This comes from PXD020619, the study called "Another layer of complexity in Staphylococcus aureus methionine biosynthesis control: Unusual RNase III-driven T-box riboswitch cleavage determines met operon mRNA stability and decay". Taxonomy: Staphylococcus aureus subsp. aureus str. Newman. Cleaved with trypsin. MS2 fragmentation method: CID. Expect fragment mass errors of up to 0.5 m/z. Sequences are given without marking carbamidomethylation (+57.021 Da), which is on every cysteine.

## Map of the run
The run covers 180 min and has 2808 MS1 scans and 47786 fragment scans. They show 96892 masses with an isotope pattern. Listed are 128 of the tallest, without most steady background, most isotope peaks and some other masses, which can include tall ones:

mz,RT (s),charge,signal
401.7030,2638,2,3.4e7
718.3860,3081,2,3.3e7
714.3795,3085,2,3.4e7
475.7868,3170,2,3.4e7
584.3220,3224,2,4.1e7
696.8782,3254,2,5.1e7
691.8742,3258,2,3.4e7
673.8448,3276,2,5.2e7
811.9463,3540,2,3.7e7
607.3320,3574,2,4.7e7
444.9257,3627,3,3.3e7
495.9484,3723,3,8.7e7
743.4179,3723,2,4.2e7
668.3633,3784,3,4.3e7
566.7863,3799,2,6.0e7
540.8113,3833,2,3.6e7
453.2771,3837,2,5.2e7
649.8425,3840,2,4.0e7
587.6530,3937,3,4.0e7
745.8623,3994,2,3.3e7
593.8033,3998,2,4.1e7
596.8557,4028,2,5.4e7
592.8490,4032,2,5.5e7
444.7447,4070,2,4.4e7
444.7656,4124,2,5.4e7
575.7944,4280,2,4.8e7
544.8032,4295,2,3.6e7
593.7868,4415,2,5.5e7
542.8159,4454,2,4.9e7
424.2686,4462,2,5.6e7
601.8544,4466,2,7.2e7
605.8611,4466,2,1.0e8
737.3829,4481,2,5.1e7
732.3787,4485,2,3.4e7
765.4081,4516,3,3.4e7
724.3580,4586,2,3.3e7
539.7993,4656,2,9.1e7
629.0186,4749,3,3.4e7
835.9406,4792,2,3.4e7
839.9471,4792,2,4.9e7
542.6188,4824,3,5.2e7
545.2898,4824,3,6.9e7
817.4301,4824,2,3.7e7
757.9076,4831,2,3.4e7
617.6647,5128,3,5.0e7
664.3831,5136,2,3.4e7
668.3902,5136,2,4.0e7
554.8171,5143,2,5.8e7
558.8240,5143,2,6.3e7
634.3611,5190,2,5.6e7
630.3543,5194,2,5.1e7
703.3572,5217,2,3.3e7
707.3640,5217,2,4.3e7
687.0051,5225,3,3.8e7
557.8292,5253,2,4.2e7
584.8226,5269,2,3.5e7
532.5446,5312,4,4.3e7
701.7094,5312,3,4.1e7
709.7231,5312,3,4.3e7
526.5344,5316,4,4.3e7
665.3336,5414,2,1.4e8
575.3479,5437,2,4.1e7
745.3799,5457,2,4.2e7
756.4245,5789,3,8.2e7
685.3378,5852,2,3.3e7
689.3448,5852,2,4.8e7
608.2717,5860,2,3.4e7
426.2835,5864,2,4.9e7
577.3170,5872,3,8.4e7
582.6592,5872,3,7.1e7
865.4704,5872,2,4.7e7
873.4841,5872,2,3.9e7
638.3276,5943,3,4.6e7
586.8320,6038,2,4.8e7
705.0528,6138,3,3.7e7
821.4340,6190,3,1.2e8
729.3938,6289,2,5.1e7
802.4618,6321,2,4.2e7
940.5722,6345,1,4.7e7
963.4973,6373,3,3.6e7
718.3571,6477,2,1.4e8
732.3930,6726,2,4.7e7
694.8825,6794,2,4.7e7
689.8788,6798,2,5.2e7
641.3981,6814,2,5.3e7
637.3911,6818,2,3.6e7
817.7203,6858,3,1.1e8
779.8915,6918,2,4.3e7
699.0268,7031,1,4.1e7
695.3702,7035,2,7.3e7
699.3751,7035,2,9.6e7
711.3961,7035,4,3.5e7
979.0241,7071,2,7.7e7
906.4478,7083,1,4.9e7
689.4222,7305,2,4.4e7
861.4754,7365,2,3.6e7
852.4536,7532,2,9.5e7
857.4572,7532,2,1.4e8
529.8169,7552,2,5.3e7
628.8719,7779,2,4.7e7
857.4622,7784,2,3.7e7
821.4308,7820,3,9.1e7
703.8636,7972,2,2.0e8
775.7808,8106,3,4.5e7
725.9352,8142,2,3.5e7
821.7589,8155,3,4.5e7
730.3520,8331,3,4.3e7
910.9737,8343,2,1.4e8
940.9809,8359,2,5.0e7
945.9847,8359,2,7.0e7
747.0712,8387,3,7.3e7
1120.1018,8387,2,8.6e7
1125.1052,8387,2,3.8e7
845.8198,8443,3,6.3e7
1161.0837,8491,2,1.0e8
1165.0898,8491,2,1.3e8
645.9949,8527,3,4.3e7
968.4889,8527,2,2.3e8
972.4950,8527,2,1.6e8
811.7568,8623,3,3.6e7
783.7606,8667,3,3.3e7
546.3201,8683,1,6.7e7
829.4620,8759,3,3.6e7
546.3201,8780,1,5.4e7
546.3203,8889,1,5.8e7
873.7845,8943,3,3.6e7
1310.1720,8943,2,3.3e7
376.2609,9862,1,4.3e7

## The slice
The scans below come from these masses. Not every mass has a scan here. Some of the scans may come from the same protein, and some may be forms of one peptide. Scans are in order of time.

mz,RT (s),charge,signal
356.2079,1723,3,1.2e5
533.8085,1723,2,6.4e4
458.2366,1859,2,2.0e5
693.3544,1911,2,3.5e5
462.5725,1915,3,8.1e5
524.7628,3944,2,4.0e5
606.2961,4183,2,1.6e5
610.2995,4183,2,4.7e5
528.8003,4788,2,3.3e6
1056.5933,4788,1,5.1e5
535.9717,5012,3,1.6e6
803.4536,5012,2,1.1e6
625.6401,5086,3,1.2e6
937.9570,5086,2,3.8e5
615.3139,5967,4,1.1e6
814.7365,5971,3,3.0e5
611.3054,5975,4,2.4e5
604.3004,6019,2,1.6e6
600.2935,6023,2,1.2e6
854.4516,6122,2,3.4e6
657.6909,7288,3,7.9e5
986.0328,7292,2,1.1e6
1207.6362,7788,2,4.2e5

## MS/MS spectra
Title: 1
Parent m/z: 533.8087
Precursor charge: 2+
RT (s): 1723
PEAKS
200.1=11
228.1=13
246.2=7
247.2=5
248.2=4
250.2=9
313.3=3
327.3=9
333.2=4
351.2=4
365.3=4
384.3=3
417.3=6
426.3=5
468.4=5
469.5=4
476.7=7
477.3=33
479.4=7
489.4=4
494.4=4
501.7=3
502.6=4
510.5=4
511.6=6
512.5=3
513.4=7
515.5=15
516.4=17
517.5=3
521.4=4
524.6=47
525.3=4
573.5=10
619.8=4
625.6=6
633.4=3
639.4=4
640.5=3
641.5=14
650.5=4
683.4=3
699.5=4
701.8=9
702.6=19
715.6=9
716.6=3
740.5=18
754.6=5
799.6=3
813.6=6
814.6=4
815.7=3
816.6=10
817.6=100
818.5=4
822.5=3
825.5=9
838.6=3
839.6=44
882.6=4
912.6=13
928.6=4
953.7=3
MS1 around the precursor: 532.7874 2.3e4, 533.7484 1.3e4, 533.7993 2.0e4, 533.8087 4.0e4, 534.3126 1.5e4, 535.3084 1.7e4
Top candidate: LK[Label:13C(6)15N(2)]DEGVYVK[Label:13C(6)15N(2)]
Confidence: 0.99
Matched peaks:
m/z 817.6: y7
m/z 524.6: precursor-H2O²⁺
m/z 477.3: y8²⁺ or b4-NH3
m/z 702.6: y6
m/z 516.4: y4
m/z 912.6: b8
m/z 573.5: y5
m/z 250.2: b2
m/z 417.3: y3
m/z 813.6: b7
m/z 365.3: b3
m/z 650.5: b6
m/z 818.5: y7 isotope
m/z 494.4: b4
m/z 633.4: b6-NH3
m/z 517.5: y4 isotope
m/z 953.7: y8

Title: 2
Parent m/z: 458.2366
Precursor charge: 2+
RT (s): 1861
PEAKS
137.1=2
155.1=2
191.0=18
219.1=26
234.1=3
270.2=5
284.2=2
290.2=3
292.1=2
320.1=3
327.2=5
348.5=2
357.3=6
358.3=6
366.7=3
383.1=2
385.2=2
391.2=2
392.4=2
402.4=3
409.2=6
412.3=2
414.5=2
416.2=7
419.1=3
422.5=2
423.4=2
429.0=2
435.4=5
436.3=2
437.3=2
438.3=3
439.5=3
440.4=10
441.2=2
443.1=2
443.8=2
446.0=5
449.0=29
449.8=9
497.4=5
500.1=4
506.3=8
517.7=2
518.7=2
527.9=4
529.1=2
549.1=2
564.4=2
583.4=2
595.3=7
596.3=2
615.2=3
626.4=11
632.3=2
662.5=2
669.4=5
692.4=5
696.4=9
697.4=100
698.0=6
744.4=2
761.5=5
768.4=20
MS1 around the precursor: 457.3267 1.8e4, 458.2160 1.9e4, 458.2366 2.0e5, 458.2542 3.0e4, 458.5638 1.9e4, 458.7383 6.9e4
Top candidate: FAAENVEK[Label:13C(6)15N(2)]
Confidence: 0.99
Matched peaks:
m/z 697.4: y6
m/z 449.0: precursor-H2O²⁺
m/z 219.1: b2
m/z 768.4: y7
m/z 191.0: a2
m/z 626.4: y5
m/z 761.5: b7
m/z 497.4: y4
m/z 419.1: b4
m/z 290.2: b3
m/z 615.2: b6-NH3
m/z 155.1: y1
m/z 744.4: b7-NH3
m/z 137.1: y1-H2O
m/z 284.2: y2
m/z 632.3: b6

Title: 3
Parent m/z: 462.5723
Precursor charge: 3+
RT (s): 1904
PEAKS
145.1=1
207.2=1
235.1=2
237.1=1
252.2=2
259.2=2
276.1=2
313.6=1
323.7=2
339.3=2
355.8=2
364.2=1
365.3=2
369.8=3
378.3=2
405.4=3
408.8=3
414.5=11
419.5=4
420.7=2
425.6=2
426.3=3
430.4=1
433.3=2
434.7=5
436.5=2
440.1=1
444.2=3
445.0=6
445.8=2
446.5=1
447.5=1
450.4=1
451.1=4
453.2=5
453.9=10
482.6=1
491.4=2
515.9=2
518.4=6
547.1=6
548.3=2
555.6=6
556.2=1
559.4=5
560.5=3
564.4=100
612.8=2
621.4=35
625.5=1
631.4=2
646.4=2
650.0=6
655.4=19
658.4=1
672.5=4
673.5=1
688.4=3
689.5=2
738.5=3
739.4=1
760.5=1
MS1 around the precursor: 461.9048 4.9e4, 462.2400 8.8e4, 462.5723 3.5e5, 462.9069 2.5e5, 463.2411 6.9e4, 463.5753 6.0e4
Top candidate: SGNPNRELLEEK
Confidence: 0.99
Matched peaks:
m/z 564.4: y9²⁺
m/z 621.4: y10²⁺
m/z 414.5: y10³⁺
m/z 518.4: y4
m/z 650.0: y11²⁺
m/z 405.4: y3
m/z 276.1: y2
m/z 491.4: b9²⁺
m/z 631.4: y5

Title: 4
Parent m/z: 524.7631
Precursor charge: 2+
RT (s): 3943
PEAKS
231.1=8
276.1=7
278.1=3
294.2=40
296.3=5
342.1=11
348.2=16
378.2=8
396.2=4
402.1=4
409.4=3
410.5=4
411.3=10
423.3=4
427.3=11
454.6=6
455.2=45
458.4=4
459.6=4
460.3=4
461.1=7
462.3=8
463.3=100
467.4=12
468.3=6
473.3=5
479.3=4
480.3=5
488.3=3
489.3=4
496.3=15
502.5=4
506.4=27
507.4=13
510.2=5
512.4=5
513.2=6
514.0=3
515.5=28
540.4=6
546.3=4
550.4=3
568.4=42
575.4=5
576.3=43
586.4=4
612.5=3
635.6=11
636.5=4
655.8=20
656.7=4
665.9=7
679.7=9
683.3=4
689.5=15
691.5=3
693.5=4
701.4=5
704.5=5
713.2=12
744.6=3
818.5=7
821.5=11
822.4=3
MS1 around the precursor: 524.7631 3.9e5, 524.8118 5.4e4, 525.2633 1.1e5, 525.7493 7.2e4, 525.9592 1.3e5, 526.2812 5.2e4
Top candidate: ETELIDYR[Label:13C(6)15N(4)]
Confidence: 0.99
Matched peaks:
m/z 463.3: y3
m/z 455.2: b4-H2O
m/z 576.3: y4
m/z 568.4: b5-H2O
m/z 348.2: y2
m/z 689.5: y5
m/z 342.1: b3-H2O
m/z 231.1: b2
m/z 818.5: y6
m/z 473.3: b4
m/z 701.4: b6
m/z 586.4: b5
m/z 683.3: b6-H2O

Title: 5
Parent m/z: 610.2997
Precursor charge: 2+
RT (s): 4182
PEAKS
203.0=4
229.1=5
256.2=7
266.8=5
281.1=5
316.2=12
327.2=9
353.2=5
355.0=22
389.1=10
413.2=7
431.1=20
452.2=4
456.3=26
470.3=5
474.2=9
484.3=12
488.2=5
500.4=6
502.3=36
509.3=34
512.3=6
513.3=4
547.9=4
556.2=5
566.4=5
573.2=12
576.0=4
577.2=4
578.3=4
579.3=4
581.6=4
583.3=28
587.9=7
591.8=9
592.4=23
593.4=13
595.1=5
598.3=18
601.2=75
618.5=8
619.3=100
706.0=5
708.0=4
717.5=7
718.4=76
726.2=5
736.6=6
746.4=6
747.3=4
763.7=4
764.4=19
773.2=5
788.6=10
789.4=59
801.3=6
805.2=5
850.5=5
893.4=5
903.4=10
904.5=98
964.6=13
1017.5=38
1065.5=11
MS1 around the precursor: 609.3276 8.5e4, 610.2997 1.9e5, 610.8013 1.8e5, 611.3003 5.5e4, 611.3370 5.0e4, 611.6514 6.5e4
Top candidate: SDIDAVYEATK[Label:13C(6)15N(2)]
Confidence: 0.99
Matched peaks:
m/z 619.3: y5
m/z 904.5: y8
m/z 718.4: y6
m/z 601.2: precursor-H2O²⁺
m/z 789.4: y7
m/z 1017.5: y9
m/z 502.3: b5
m/z 509.3: y9²⁺
m/z 583.3: b6-H2O
m/z 456.3: y4
m/z 431.1: b4
m/z 764.4: b7
m/z 964.6: b9
m/z 316.2: b3
m/z 484.3: b5-H2O
m/z 1065.5: b10
m/z 327.2: y3
m/z 474.2: a5
m/z 413.2: b4-H2O
m/z 256.2: y2
m/z 746.4: b7-H2O
m/z 893.4: b8
m/z 203.0: b2

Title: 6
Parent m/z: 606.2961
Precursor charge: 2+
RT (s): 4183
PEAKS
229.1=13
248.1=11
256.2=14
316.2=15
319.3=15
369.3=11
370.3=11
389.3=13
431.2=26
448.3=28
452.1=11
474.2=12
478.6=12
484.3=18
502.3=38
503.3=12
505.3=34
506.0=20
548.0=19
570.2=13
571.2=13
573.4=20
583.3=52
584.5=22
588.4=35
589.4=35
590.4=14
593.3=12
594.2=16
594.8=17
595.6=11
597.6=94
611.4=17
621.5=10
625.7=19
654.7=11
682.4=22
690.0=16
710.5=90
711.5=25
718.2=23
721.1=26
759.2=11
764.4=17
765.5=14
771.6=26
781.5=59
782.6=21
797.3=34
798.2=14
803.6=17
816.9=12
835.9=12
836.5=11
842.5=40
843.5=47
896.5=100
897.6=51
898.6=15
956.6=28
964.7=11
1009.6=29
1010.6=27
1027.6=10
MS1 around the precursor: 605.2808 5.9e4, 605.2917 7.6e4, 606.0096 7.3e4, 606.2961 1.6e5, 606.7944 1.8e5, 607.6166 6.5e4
Relative to scan 5, this peptide measures about 8.01 Da lighter. Recurring here: scan 5's b3, b4, b5 and b7. Shifted by that mass: that scan's y2 to 248.1, y3 to 319.3, y4 to 448.3, y5 to 611.4, y6 to 710.5.
Top candidate: SDIDAVYEATK
Confidence: 0.99
Matched peaks:
m/z 896.5: y8
m/z 597.6: precursor-H2O²⁺
m/z 710.5: y6
m/z 781.5: y7
m/z 897.6: y8 isotope
m/z 502.3: b5
m/z 505.3: y9²⁺
m/z 1009.6: y9
m/z 448.3: y4
m/z 431.2: b4
m/z 711.5: y6 isotope
m/z 782.6: y7 isotope
m/z 484.3: b5-H2O
m/z 611.4: y5
m/z 764.4: b7
m/z 316.2: b3
m/z 319.3: y3
m/z 593.3: y5-H2O
m/z 503.3: b5 isotope
m/z 248.1: y2

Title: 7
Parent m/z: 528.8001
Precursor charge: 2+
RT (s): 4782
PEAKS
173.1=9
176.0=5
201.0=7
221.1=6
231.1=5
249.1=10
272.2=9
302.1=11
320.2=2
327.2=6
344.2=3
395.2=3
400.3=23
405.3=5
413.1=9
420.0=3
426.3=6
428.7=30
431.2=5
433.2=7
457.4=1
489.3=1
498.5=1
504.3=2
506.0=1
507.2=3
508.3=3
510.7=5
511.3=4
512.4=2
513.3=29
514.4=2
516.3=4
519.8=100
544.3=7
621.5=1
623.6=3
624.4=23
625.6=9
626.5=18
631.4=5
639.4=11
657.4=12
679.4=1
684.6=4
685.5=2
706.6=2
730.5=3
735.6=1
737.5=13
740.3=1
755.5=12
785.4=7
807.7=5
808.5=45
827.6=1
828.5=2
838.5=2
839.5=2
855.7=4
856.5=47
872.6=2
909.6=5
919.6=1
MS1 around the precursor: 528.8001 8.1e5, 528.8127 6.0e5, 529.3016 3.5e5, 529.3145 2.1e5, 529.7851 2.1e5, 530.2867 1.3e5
Top candidate: SITELLQSR[Label:13C(6)15N(4)]
Confidence: 0.99
Matched peaks:
m/z 519.8: precursor-H2O²⁺
m/z 856.5: y7
m/z 428.7: y7²⁺
m/z 513.3: y4
m/z 400.3: y3
m/z 626.5: y5
m/z 737.5: y6-H2O
m/z 755.5: y6
m/z 657.4: b6
m/z 639.4: b6-H2O
m/z 302.1: b3
m/z 413.1: b4-H2O
m/z 272.2: y2
m/z 173.1: a2
m/z 201.0: b2
m/z 544.3: b5
m/z 785.4: b7
m/z 431.2: b4
m/z 516.3: a5
m/z 514.4: y4 isotope

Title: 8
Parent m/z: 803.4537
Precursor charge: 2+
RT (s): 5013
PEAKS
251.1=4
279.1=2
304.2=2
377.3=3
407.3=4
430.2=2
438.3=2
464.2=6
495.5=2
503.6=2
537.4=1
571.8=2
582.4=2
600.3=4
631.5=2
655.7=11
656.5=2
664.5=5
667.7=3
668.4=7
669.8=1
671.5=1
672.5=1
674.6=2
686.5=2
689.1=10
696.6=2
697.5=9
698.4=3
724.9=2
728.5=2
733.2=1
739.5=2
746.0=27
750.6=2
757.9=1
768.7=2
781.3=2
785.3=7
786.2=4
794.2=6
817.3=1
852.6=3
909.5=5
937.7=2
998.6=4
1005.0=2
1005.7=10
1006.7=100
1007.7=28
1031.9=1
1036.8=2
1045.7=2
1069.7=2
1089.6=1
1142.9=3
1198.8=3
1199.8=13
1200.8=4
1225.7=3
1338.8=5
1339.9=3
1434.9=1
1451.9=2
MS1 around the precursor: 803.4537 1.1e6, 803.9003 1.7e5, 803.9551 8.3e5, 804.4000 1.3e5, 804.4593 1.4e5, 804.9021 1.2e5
Top candidate: DYQGK[Label:13C(6)15N(2)]PLVCVGILK[Label:13C(6)15N(2)]
Confidence: 0.99
Matched peaks:
m/z 1006.7: y9
m/z 1007.7: y9 isotope
m/z 746.0: y13²⁺
m/z 1199.8: y11
m/z 697.5: y6 or b6
m/z 464.2: b4
m/z 909.5: b8
m/z 664.5: y12²⁺
m/z 1338.8: b12
m/z 407.3: b3
m/z 1200.8: y11 isotope
m/z 251.1: a2
m/z 600.3: b5
m/z 1225.7: b11
m/z 1142.9: y10
m/z 1339.9: b12 isotope
m/z 1451.9: b13
m/z 1069.7: b9
m/z 438.3: y4
m/z 582.4: b5-H2O
m/z 537.4: y5

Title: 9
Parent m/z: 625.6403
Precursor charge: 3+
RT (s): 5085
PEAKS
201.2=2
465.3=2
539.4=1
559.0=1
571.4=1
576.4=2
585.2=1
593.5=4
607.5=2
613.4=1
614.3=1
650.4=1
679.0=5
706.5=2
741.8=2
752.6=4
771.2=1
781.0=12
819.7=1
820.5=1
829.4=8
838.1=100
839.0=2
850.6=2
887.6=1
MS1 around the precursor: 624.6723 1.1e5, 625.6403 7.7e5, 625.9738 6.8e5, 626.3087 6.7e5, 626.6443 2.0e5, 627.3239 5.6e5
Top candidate: TVNGFGIDHDILQASCK
Confidence: 0.99
Matched peaks:
m/z 838.1: y15²⁺
m/z 781.0: y14²⁺
m/z 679.0: y12²⁺
m/z 752.6: y13²⁺
m/z 593.5: y5

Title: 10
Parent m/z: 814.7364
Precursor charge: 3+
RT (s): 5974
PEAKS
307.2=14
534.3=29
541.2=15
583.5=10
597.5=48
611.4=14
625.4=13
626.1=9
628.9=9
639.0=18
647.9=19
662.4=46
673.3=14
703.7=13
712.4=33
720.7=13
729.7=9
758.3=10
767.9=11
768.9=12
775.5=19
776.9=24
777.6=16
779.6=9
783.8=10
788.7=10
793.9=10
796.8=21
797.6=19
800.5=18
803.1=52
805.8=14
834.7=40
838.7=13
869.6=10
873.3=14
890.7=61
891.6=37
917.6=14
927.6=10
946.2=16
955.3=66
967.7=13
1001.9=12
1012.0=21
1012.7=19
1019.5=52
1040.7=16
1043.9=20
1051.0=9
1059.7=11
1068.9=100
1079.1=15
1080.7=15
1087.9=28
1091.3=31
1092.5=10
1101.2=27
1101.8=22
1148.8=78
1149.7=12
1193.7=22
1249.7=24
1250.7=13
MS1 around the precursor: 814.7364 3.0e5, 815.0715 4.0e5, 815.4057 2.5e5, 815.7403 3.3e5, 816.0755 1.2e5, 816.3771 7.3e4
Top candidate: MHNDLKEVLLTEEDIQNICK
Confidence: 0.99
Matched peaks:
m/z 1068.9: b18²⁺
m/z 1148.8: b19²⁺
m/z 955.3: b16²⁺
m/z 890.7: b15²⁺ or y7
m/z 1019.5: y8
m/z 597.5: b10²⁺
m/z 662.4: y5
m/z 834.7: b14²⁺
m/z 712.4: b12²⁺
m/z 534.3: y4
m/z 1087.9: y18²⁺
m/z 776.9: b13²⁺
m/z 1249.7: y10
m/z 1193.7: b10
m/z 1012.0: b17²⁺
m/z 775.5: y6
m/z 647.9: b11²⁺
m/z 639.0: b11-H2O²⁺
m/z 1080.7: b9
m/z 307.2: y2
m/z 611.4: b5 or y15³⁺
m/z 967.7: b8
m/z 1250.7: y10 isotope
m/z 625.4: y10²⁺
m/z 1059.7: b18-H2O²⁺

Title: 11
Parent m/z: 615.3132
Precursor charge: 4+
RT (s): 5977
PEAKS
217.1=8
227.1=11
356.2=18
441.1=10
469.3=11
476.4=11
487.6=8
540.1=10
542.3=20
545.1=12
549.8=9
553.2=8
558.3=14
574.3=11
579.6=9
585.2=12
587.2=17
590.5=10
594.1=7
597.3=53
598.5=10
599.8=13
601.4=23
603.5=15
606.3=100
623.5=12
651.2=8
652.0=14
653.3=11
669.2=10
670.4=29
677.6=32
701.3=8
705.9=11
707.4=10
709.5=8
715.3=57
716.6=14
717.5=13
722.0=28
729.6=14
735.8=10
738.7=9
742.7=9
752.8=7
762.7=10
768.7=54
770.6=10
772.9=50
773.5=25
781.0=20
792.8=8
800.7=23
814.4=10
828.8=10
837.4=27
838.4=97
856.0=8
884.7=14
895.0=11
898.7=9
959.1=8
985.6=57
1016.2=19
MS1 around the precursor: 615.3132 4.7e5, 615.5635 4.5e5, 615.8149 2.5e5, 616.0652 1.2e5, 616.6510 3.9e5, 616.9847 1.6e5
Top candidate: MHNDLK[Label:13C(6)15N(2)]EVLLTEEDIQNICK[Label:13C(6)15N(2)]
Confidence: 0.99
Matched peaks:
m/z 838.4: b14²⁺
m/z 715.3: b18³⁺
m/z 768.7: b19³⁺
m/z 597.3: b15³⁺
m/z 670.4: y5
m/z 601.4: b10²⁺
m/z 781.0: b13²⁺
m/z 542.3: y4
m/z 1016.2: b17²⁺
m/z 716.6: b12²⁺
m/z 652.0: b11²⁺
m/z 545.1: b9²⁺
m/z 895.0: b15²⁺
m/z 742.7: y12²⁺
m/z 959.1: b16²⁺
m/z 594.1: b5-NH3

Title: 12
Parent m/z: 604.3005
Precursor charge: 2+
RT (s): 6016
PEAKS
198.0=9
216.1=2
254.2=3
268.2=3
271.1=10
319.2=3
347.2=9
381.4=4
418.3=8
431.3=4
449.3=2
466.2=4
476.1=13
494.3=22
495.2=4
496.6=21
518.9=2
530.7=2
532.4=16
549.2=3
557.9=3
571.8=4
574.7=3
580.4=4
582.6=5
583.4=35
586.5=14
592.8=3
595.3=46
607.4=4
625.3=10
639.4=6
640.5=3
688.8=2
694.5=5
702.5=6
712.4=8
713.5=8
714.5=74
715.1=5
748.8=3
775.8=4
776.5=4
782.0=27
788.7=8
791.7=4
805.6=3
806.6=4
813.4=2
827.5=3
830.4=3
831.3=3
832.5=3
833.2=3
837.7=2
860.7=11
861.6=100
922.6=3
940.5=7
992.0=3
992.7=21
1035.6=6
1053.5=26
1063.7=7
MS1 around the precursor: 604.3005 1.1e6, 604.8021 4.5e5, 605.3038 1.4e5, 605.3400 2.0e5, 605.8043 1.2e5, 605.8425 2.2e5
Top candidate: GSAMFMSDLIK[Label:13C(6)15N(2)]
Confidence: 0.99
Matched peaks:
m/z 861.6: y7
m/z 714.5: y6
m/z 595.3: precursor-H2O²⁺
m/z 583.4: y5
m/z 1053.5: b10
m/z 494.3: b5
m/z 992.7: y8
m/z 496.6: y4
m/z 532.4: y9²⁺
m/z 625.3: b6
m/z 347.2: b4
m/z 198.0: b3-H2O
m/z 712.4: b7
m/z 940.5: b9
m/z 1063.7: y9
m/z 1035.6: b10-H2O
m/z 495.2: b5 isotope
m/z 431.3: y7²⁺
m/z 381.4: y3
m/z 607.4: b6-H2O
m/z 319.2: a4
m/z 268.2: y2
m/z 922.6: b9-H2O
m/z 827.5: b8

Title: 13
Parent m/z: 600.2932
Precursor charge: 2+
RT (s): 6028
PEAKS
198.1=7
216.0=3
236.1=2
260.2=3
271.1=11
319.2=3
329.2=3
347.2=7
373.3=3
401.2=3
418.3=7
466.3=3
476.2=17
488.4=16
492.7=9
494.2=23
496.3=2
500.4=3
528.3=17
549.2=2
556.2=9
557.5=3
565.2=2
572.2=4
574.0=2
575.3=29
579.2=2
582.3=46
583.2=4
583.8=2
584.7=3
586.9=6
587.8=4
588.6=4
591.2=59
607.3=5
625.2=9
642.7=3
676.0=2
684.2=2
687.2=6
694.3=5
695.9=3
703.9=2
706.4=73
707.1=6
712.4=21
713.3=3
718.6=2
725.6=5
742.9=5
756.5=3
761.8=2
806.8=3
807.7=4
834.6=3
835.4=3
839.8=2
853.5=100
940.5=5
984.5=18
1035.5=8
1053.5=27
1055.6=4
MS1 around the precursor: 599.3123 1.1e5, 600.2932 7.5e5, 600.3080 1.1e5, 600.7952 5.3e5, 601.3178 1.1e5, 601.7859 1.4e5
Against scan 12, this peptide measures about 8.01 Da lighter. Recurring here: scan 12's b4, b5, b6, b7, b9 and b10. Shifted by that mass: scan 12's y2 to 260.2, y3 to 373.3, y4 to 488.4, y5 to 575.3, y6 to 706.4.
Top candidate: GSAMFMSDLIK
Confidence: 0.99
Matched peaks:
m/z 853.5: y7
m/z 706.4: y6
m/z 591.2: precursor-H2O²⁺
m/z 575.3: y5
m/z 1053.5: b10
m/z 494.2: b5
m/z 712.4: b7
m/z 984.5: y8
m/z 476.2: b5-H2O
m/z 528.3: y9²⁺
m/z 488.4: y4
m/z 492.7: y8²⁺
m/z 625.2: b6
m/z 1035.5: b10-H2O
m/z 347.2: b4
m/z 198.1: b3-H2O
m/z 607.3: b6-H2O
m/z 694.3: b7-H2O
m/z 940.5: b9
m/z 1055.6: y9
m/z 329.2: b4-H2O
m/z 373.3: y3
m/z 835.4: y7-H2O
m/z 319.2: a4
m/z 260.2: y2
m/z 713.3: b7 isotope

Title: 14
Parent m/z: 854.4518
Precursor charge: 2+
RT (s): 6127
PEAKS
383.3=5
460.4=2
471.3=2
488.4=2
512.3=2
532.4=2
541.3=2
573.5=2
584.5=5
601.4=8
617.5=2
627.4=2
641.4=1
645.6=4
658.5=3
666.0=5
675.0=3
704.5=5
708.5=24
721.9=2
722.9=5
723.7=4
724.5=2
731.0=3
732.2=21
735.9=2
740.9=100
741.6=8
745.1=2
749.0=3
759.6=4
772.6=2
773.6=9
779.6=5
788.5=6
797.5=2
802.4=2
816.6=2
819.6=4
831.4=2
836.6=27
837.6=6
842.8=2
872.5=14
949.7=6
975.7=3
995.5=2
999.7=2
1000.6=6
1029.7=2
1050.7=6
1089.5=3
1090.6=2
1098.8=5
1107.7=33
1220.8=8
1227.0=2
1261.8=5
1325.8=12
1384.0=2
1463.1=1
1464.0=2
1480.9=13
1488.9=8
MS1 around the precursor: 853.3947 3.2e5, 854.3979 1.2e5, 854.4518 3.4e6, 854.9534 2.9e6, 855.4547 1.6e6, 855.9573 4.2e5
Top candidate: NLPYIGTLKPEVYSN
Confidence: 0.99
Matched peaks:
m/z 740.9: y13²⁺
m/z 1107.7: y10
m/z 836.6: y7
m/z 708.5: y6
m/z 732.2: y13-H2O²⁺
m/z 872.5: b8
m/z 1480.9: y13
m/z 1325.8: b12
m/z 741.6: b7-H2O
m/z 1220.8: y11
m/z 1488.9: b13
m/z 601.4: b5
m/z 1050.7: y9
m/z 837.6: y7 isotope
m/z 1000.6: b9
m/z 949.7: y8
m/z 584.5: b5-NH3
m/z 383.3: y3
m/z 759.6: b7
m/z 819.6: y7-NH3
m/z 658.5: b6
m/z 1089.5: y10-H2O
m/z 573.5: a5
m/z 471.3: b4-NH3

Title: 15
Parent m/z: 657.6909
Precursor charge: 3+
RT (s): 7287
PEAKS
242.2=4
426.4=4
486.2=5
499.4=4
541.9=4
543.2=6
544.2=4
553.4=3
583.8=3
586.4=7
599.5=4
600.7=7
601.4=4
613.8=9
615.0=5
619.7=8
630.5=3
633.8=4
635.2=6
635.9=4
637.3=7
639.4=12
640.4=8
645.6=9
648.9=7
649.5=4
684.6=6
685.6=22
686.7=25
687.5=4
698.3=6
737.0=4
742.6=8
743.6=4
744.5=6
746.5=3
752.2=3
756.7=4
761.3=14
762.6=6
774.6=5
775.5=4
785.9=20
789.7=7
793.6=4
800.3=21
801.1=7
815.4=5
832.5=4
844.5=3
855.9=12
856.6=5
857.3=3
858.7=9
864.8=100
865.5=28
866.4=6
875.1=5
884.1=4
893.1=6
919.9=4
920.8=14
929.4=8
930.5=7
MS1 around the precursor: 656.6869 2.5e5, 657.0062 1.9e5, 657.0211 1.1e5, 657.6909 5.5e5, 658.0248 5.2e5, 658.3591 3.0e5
Top candidate: SVQAIAQTLTTTAVCGLAR[Label:13C(6)15N(4)]
Confidence: 0.85
Matched peaks:
m/z 858.7: b17²⁺
m/z 586.4: y5
m/z 698.3: b7
m/z 893.1: y17²⁺
m/z 499.4: b5
m/z 737.0: y14²⁺
m/z 426.4: y4
m/z 857.3: y8

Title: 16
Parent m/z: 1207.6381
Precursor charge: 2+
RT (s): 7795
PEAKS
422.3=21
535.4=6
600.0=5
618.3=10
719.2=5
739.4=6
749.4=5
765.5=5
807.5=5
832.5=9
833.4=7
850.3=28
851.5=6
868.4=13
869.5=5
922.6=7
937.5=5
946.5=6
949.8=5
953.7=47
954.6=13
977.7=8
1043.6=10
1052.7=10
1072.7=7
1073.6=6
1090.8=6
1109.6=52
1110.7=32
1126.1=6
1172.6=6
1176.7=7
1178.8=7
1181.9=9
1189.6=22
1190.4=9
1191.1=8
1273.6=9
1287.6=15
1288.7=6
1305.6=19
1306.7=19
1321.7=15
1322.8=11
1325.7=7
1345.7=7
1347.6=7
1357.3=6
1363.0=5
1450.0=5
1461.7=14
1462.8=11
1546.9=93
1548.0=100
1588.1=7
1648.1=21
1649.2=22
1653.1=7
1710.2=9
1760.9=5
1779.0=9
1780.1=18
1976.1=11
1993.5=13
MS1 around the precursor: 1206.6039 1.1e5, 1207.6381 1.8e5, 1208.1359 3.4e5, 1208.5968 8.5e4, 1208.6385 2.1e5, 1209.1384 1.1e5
Top candidate: ETYEIMTPQLVGVSTTELPLGK[Label:13C(6)15N(2)]
Confidence: 0.99
Matched peaks:
m/z 1548.0: y15 isotope
m/z 1546.9: y15
m/z 1109.6: y11
m/z 953.7: y9
m/z 1110.7: y11 isotope
m/z 850.3: b7-H2O
m/z 1649.2: y16 isotope
m/z 1189.6: b10-NH3
m/z 1648.1: y16
m/z 422.3: y4
m/z 1305.6: b11
m/z 1306.7: b11 isotope
m/z 1321.7: y13
m/z 1287.6: b11-H2O
m/z 1461.7: b13
m/z 954.6: y9 isotope
m/z 868.4: b7
m/z 1322.8: y13 isotope
m/z 1976.1: b18-NH3
m/z 1462.8: b13 isotope
m/z 618.3: b5-H2O
m/z 1052.7: y10
m/z 1779.0: y17
m/z 1345.7: b12-NH3
m/z 946.5: y18²⁺
m/z 739.4: a6
m/z 851.5: b7-H2O isotope
m/z 535.4: y5
m/z 749.4: b6-H2O
m/z 1450.0: y14
m/z 1760.9: y17-H2O
m/z 937.5: a8
m/z 765.5: y7
m/z 869.5: b7 isotope

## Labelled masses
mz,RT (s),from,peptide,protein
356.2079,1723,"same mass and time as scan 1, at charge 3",LK[Label:13C(6)15N(2)]DEGVYVK[Label:13C(6)15N(2)],SAV0550
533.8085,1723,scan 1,LK[Label:13C(6)15N(2)]DEGVYVK[Label:13C(6)15N(2)],SAV0550
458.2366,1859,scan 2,FAAENVEK[Label:13C(6)15N(2)],leuA
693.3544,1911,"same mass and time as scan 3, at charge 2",SGNPNRELLEEK,cysteine-S-conjugate beta-lyase (A0A0H3K6W7)
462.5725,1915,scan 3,SGNPNRELLEEK,cysteine-S-conjugate beta-lyase (A0A0H3K6W7)
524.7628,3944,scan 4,ETELIDYR[Label:13C(6)15N(4)],leuA
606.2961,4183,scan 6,SDIDAVYEATK,leuA
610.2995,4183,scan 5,SDIDAVYEATK[Label:13C(6)15N(2)],leuA
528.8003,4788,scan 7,SITELLQSR[Label:13C(6)15N(4)],hpt
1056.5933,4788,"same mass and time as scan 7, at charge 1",SITELLQSR[Label:13C(6)15N(4)],hpt
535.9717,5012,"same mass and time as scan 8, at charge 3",DYQGK[Label:13C(6)15N(2)]PLVCVGILK[Label:13C(6)15N(2)],hpt
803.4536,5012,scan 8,DYQGK[Label:13C(6)15N(2)]PLVCVGILK[Label:13C(6)15N(2)],hpt
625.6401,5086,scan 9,TVNGFGIDHDILQASCK,leuA
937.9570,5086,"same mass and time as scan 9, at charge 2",TVNGFGIDHDILQASCK,leuA
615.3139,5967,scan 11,MHNDLK[Label:13C(6)15N(2)]EVLLTEEDIQNICK[Label:13C(6)15N(2)],hpt
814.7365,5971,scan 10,MHNDLKEVLLTEEDIQNICK,hpt
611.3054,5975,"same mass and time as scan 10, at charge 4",MHNDLKEVLLTEEDIQNICK,hpt
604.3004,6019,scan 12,GSAMFMSDLIK[Label:13C(6)15N(2)],hpt
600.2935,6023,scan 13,GSAMFMSDLIK,hpt
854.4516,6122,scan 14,NLPYIGTLKPEVYSN,hpt
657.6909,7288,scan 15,SVQAIAQTLTTTAVCGLAR[Label:13C(6)15N(4)],leuA
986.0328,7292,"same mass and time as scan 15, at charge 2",SVQAIAQTLTTTAVCGLAR[Label:13C(6)15N(4)],leuA
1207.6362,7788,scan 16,ETYEIMTPQLVGVSTTELPLGK[Label:13C(6)15N(2)],leuA

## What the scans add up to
- Scans 2, 4, 5, 6, 9, 15 and 16: 6 peptides of 2-isopropylmalate synthase (leuA, A6QIQ3). These scans cover residues 57-75, 79-89, 309-330, 443-450, 474-490 and 499-506 of its 509 residues.
- Scans 7, 8, 10, 11, 12, 13 and 14: 5 peptides of Hypoxanthine-guanine phosphoribosyltransferase (hpt, P65827). These scans cover residues 1-20, 29-53, 109-117 and 165-179 of its 179 residues.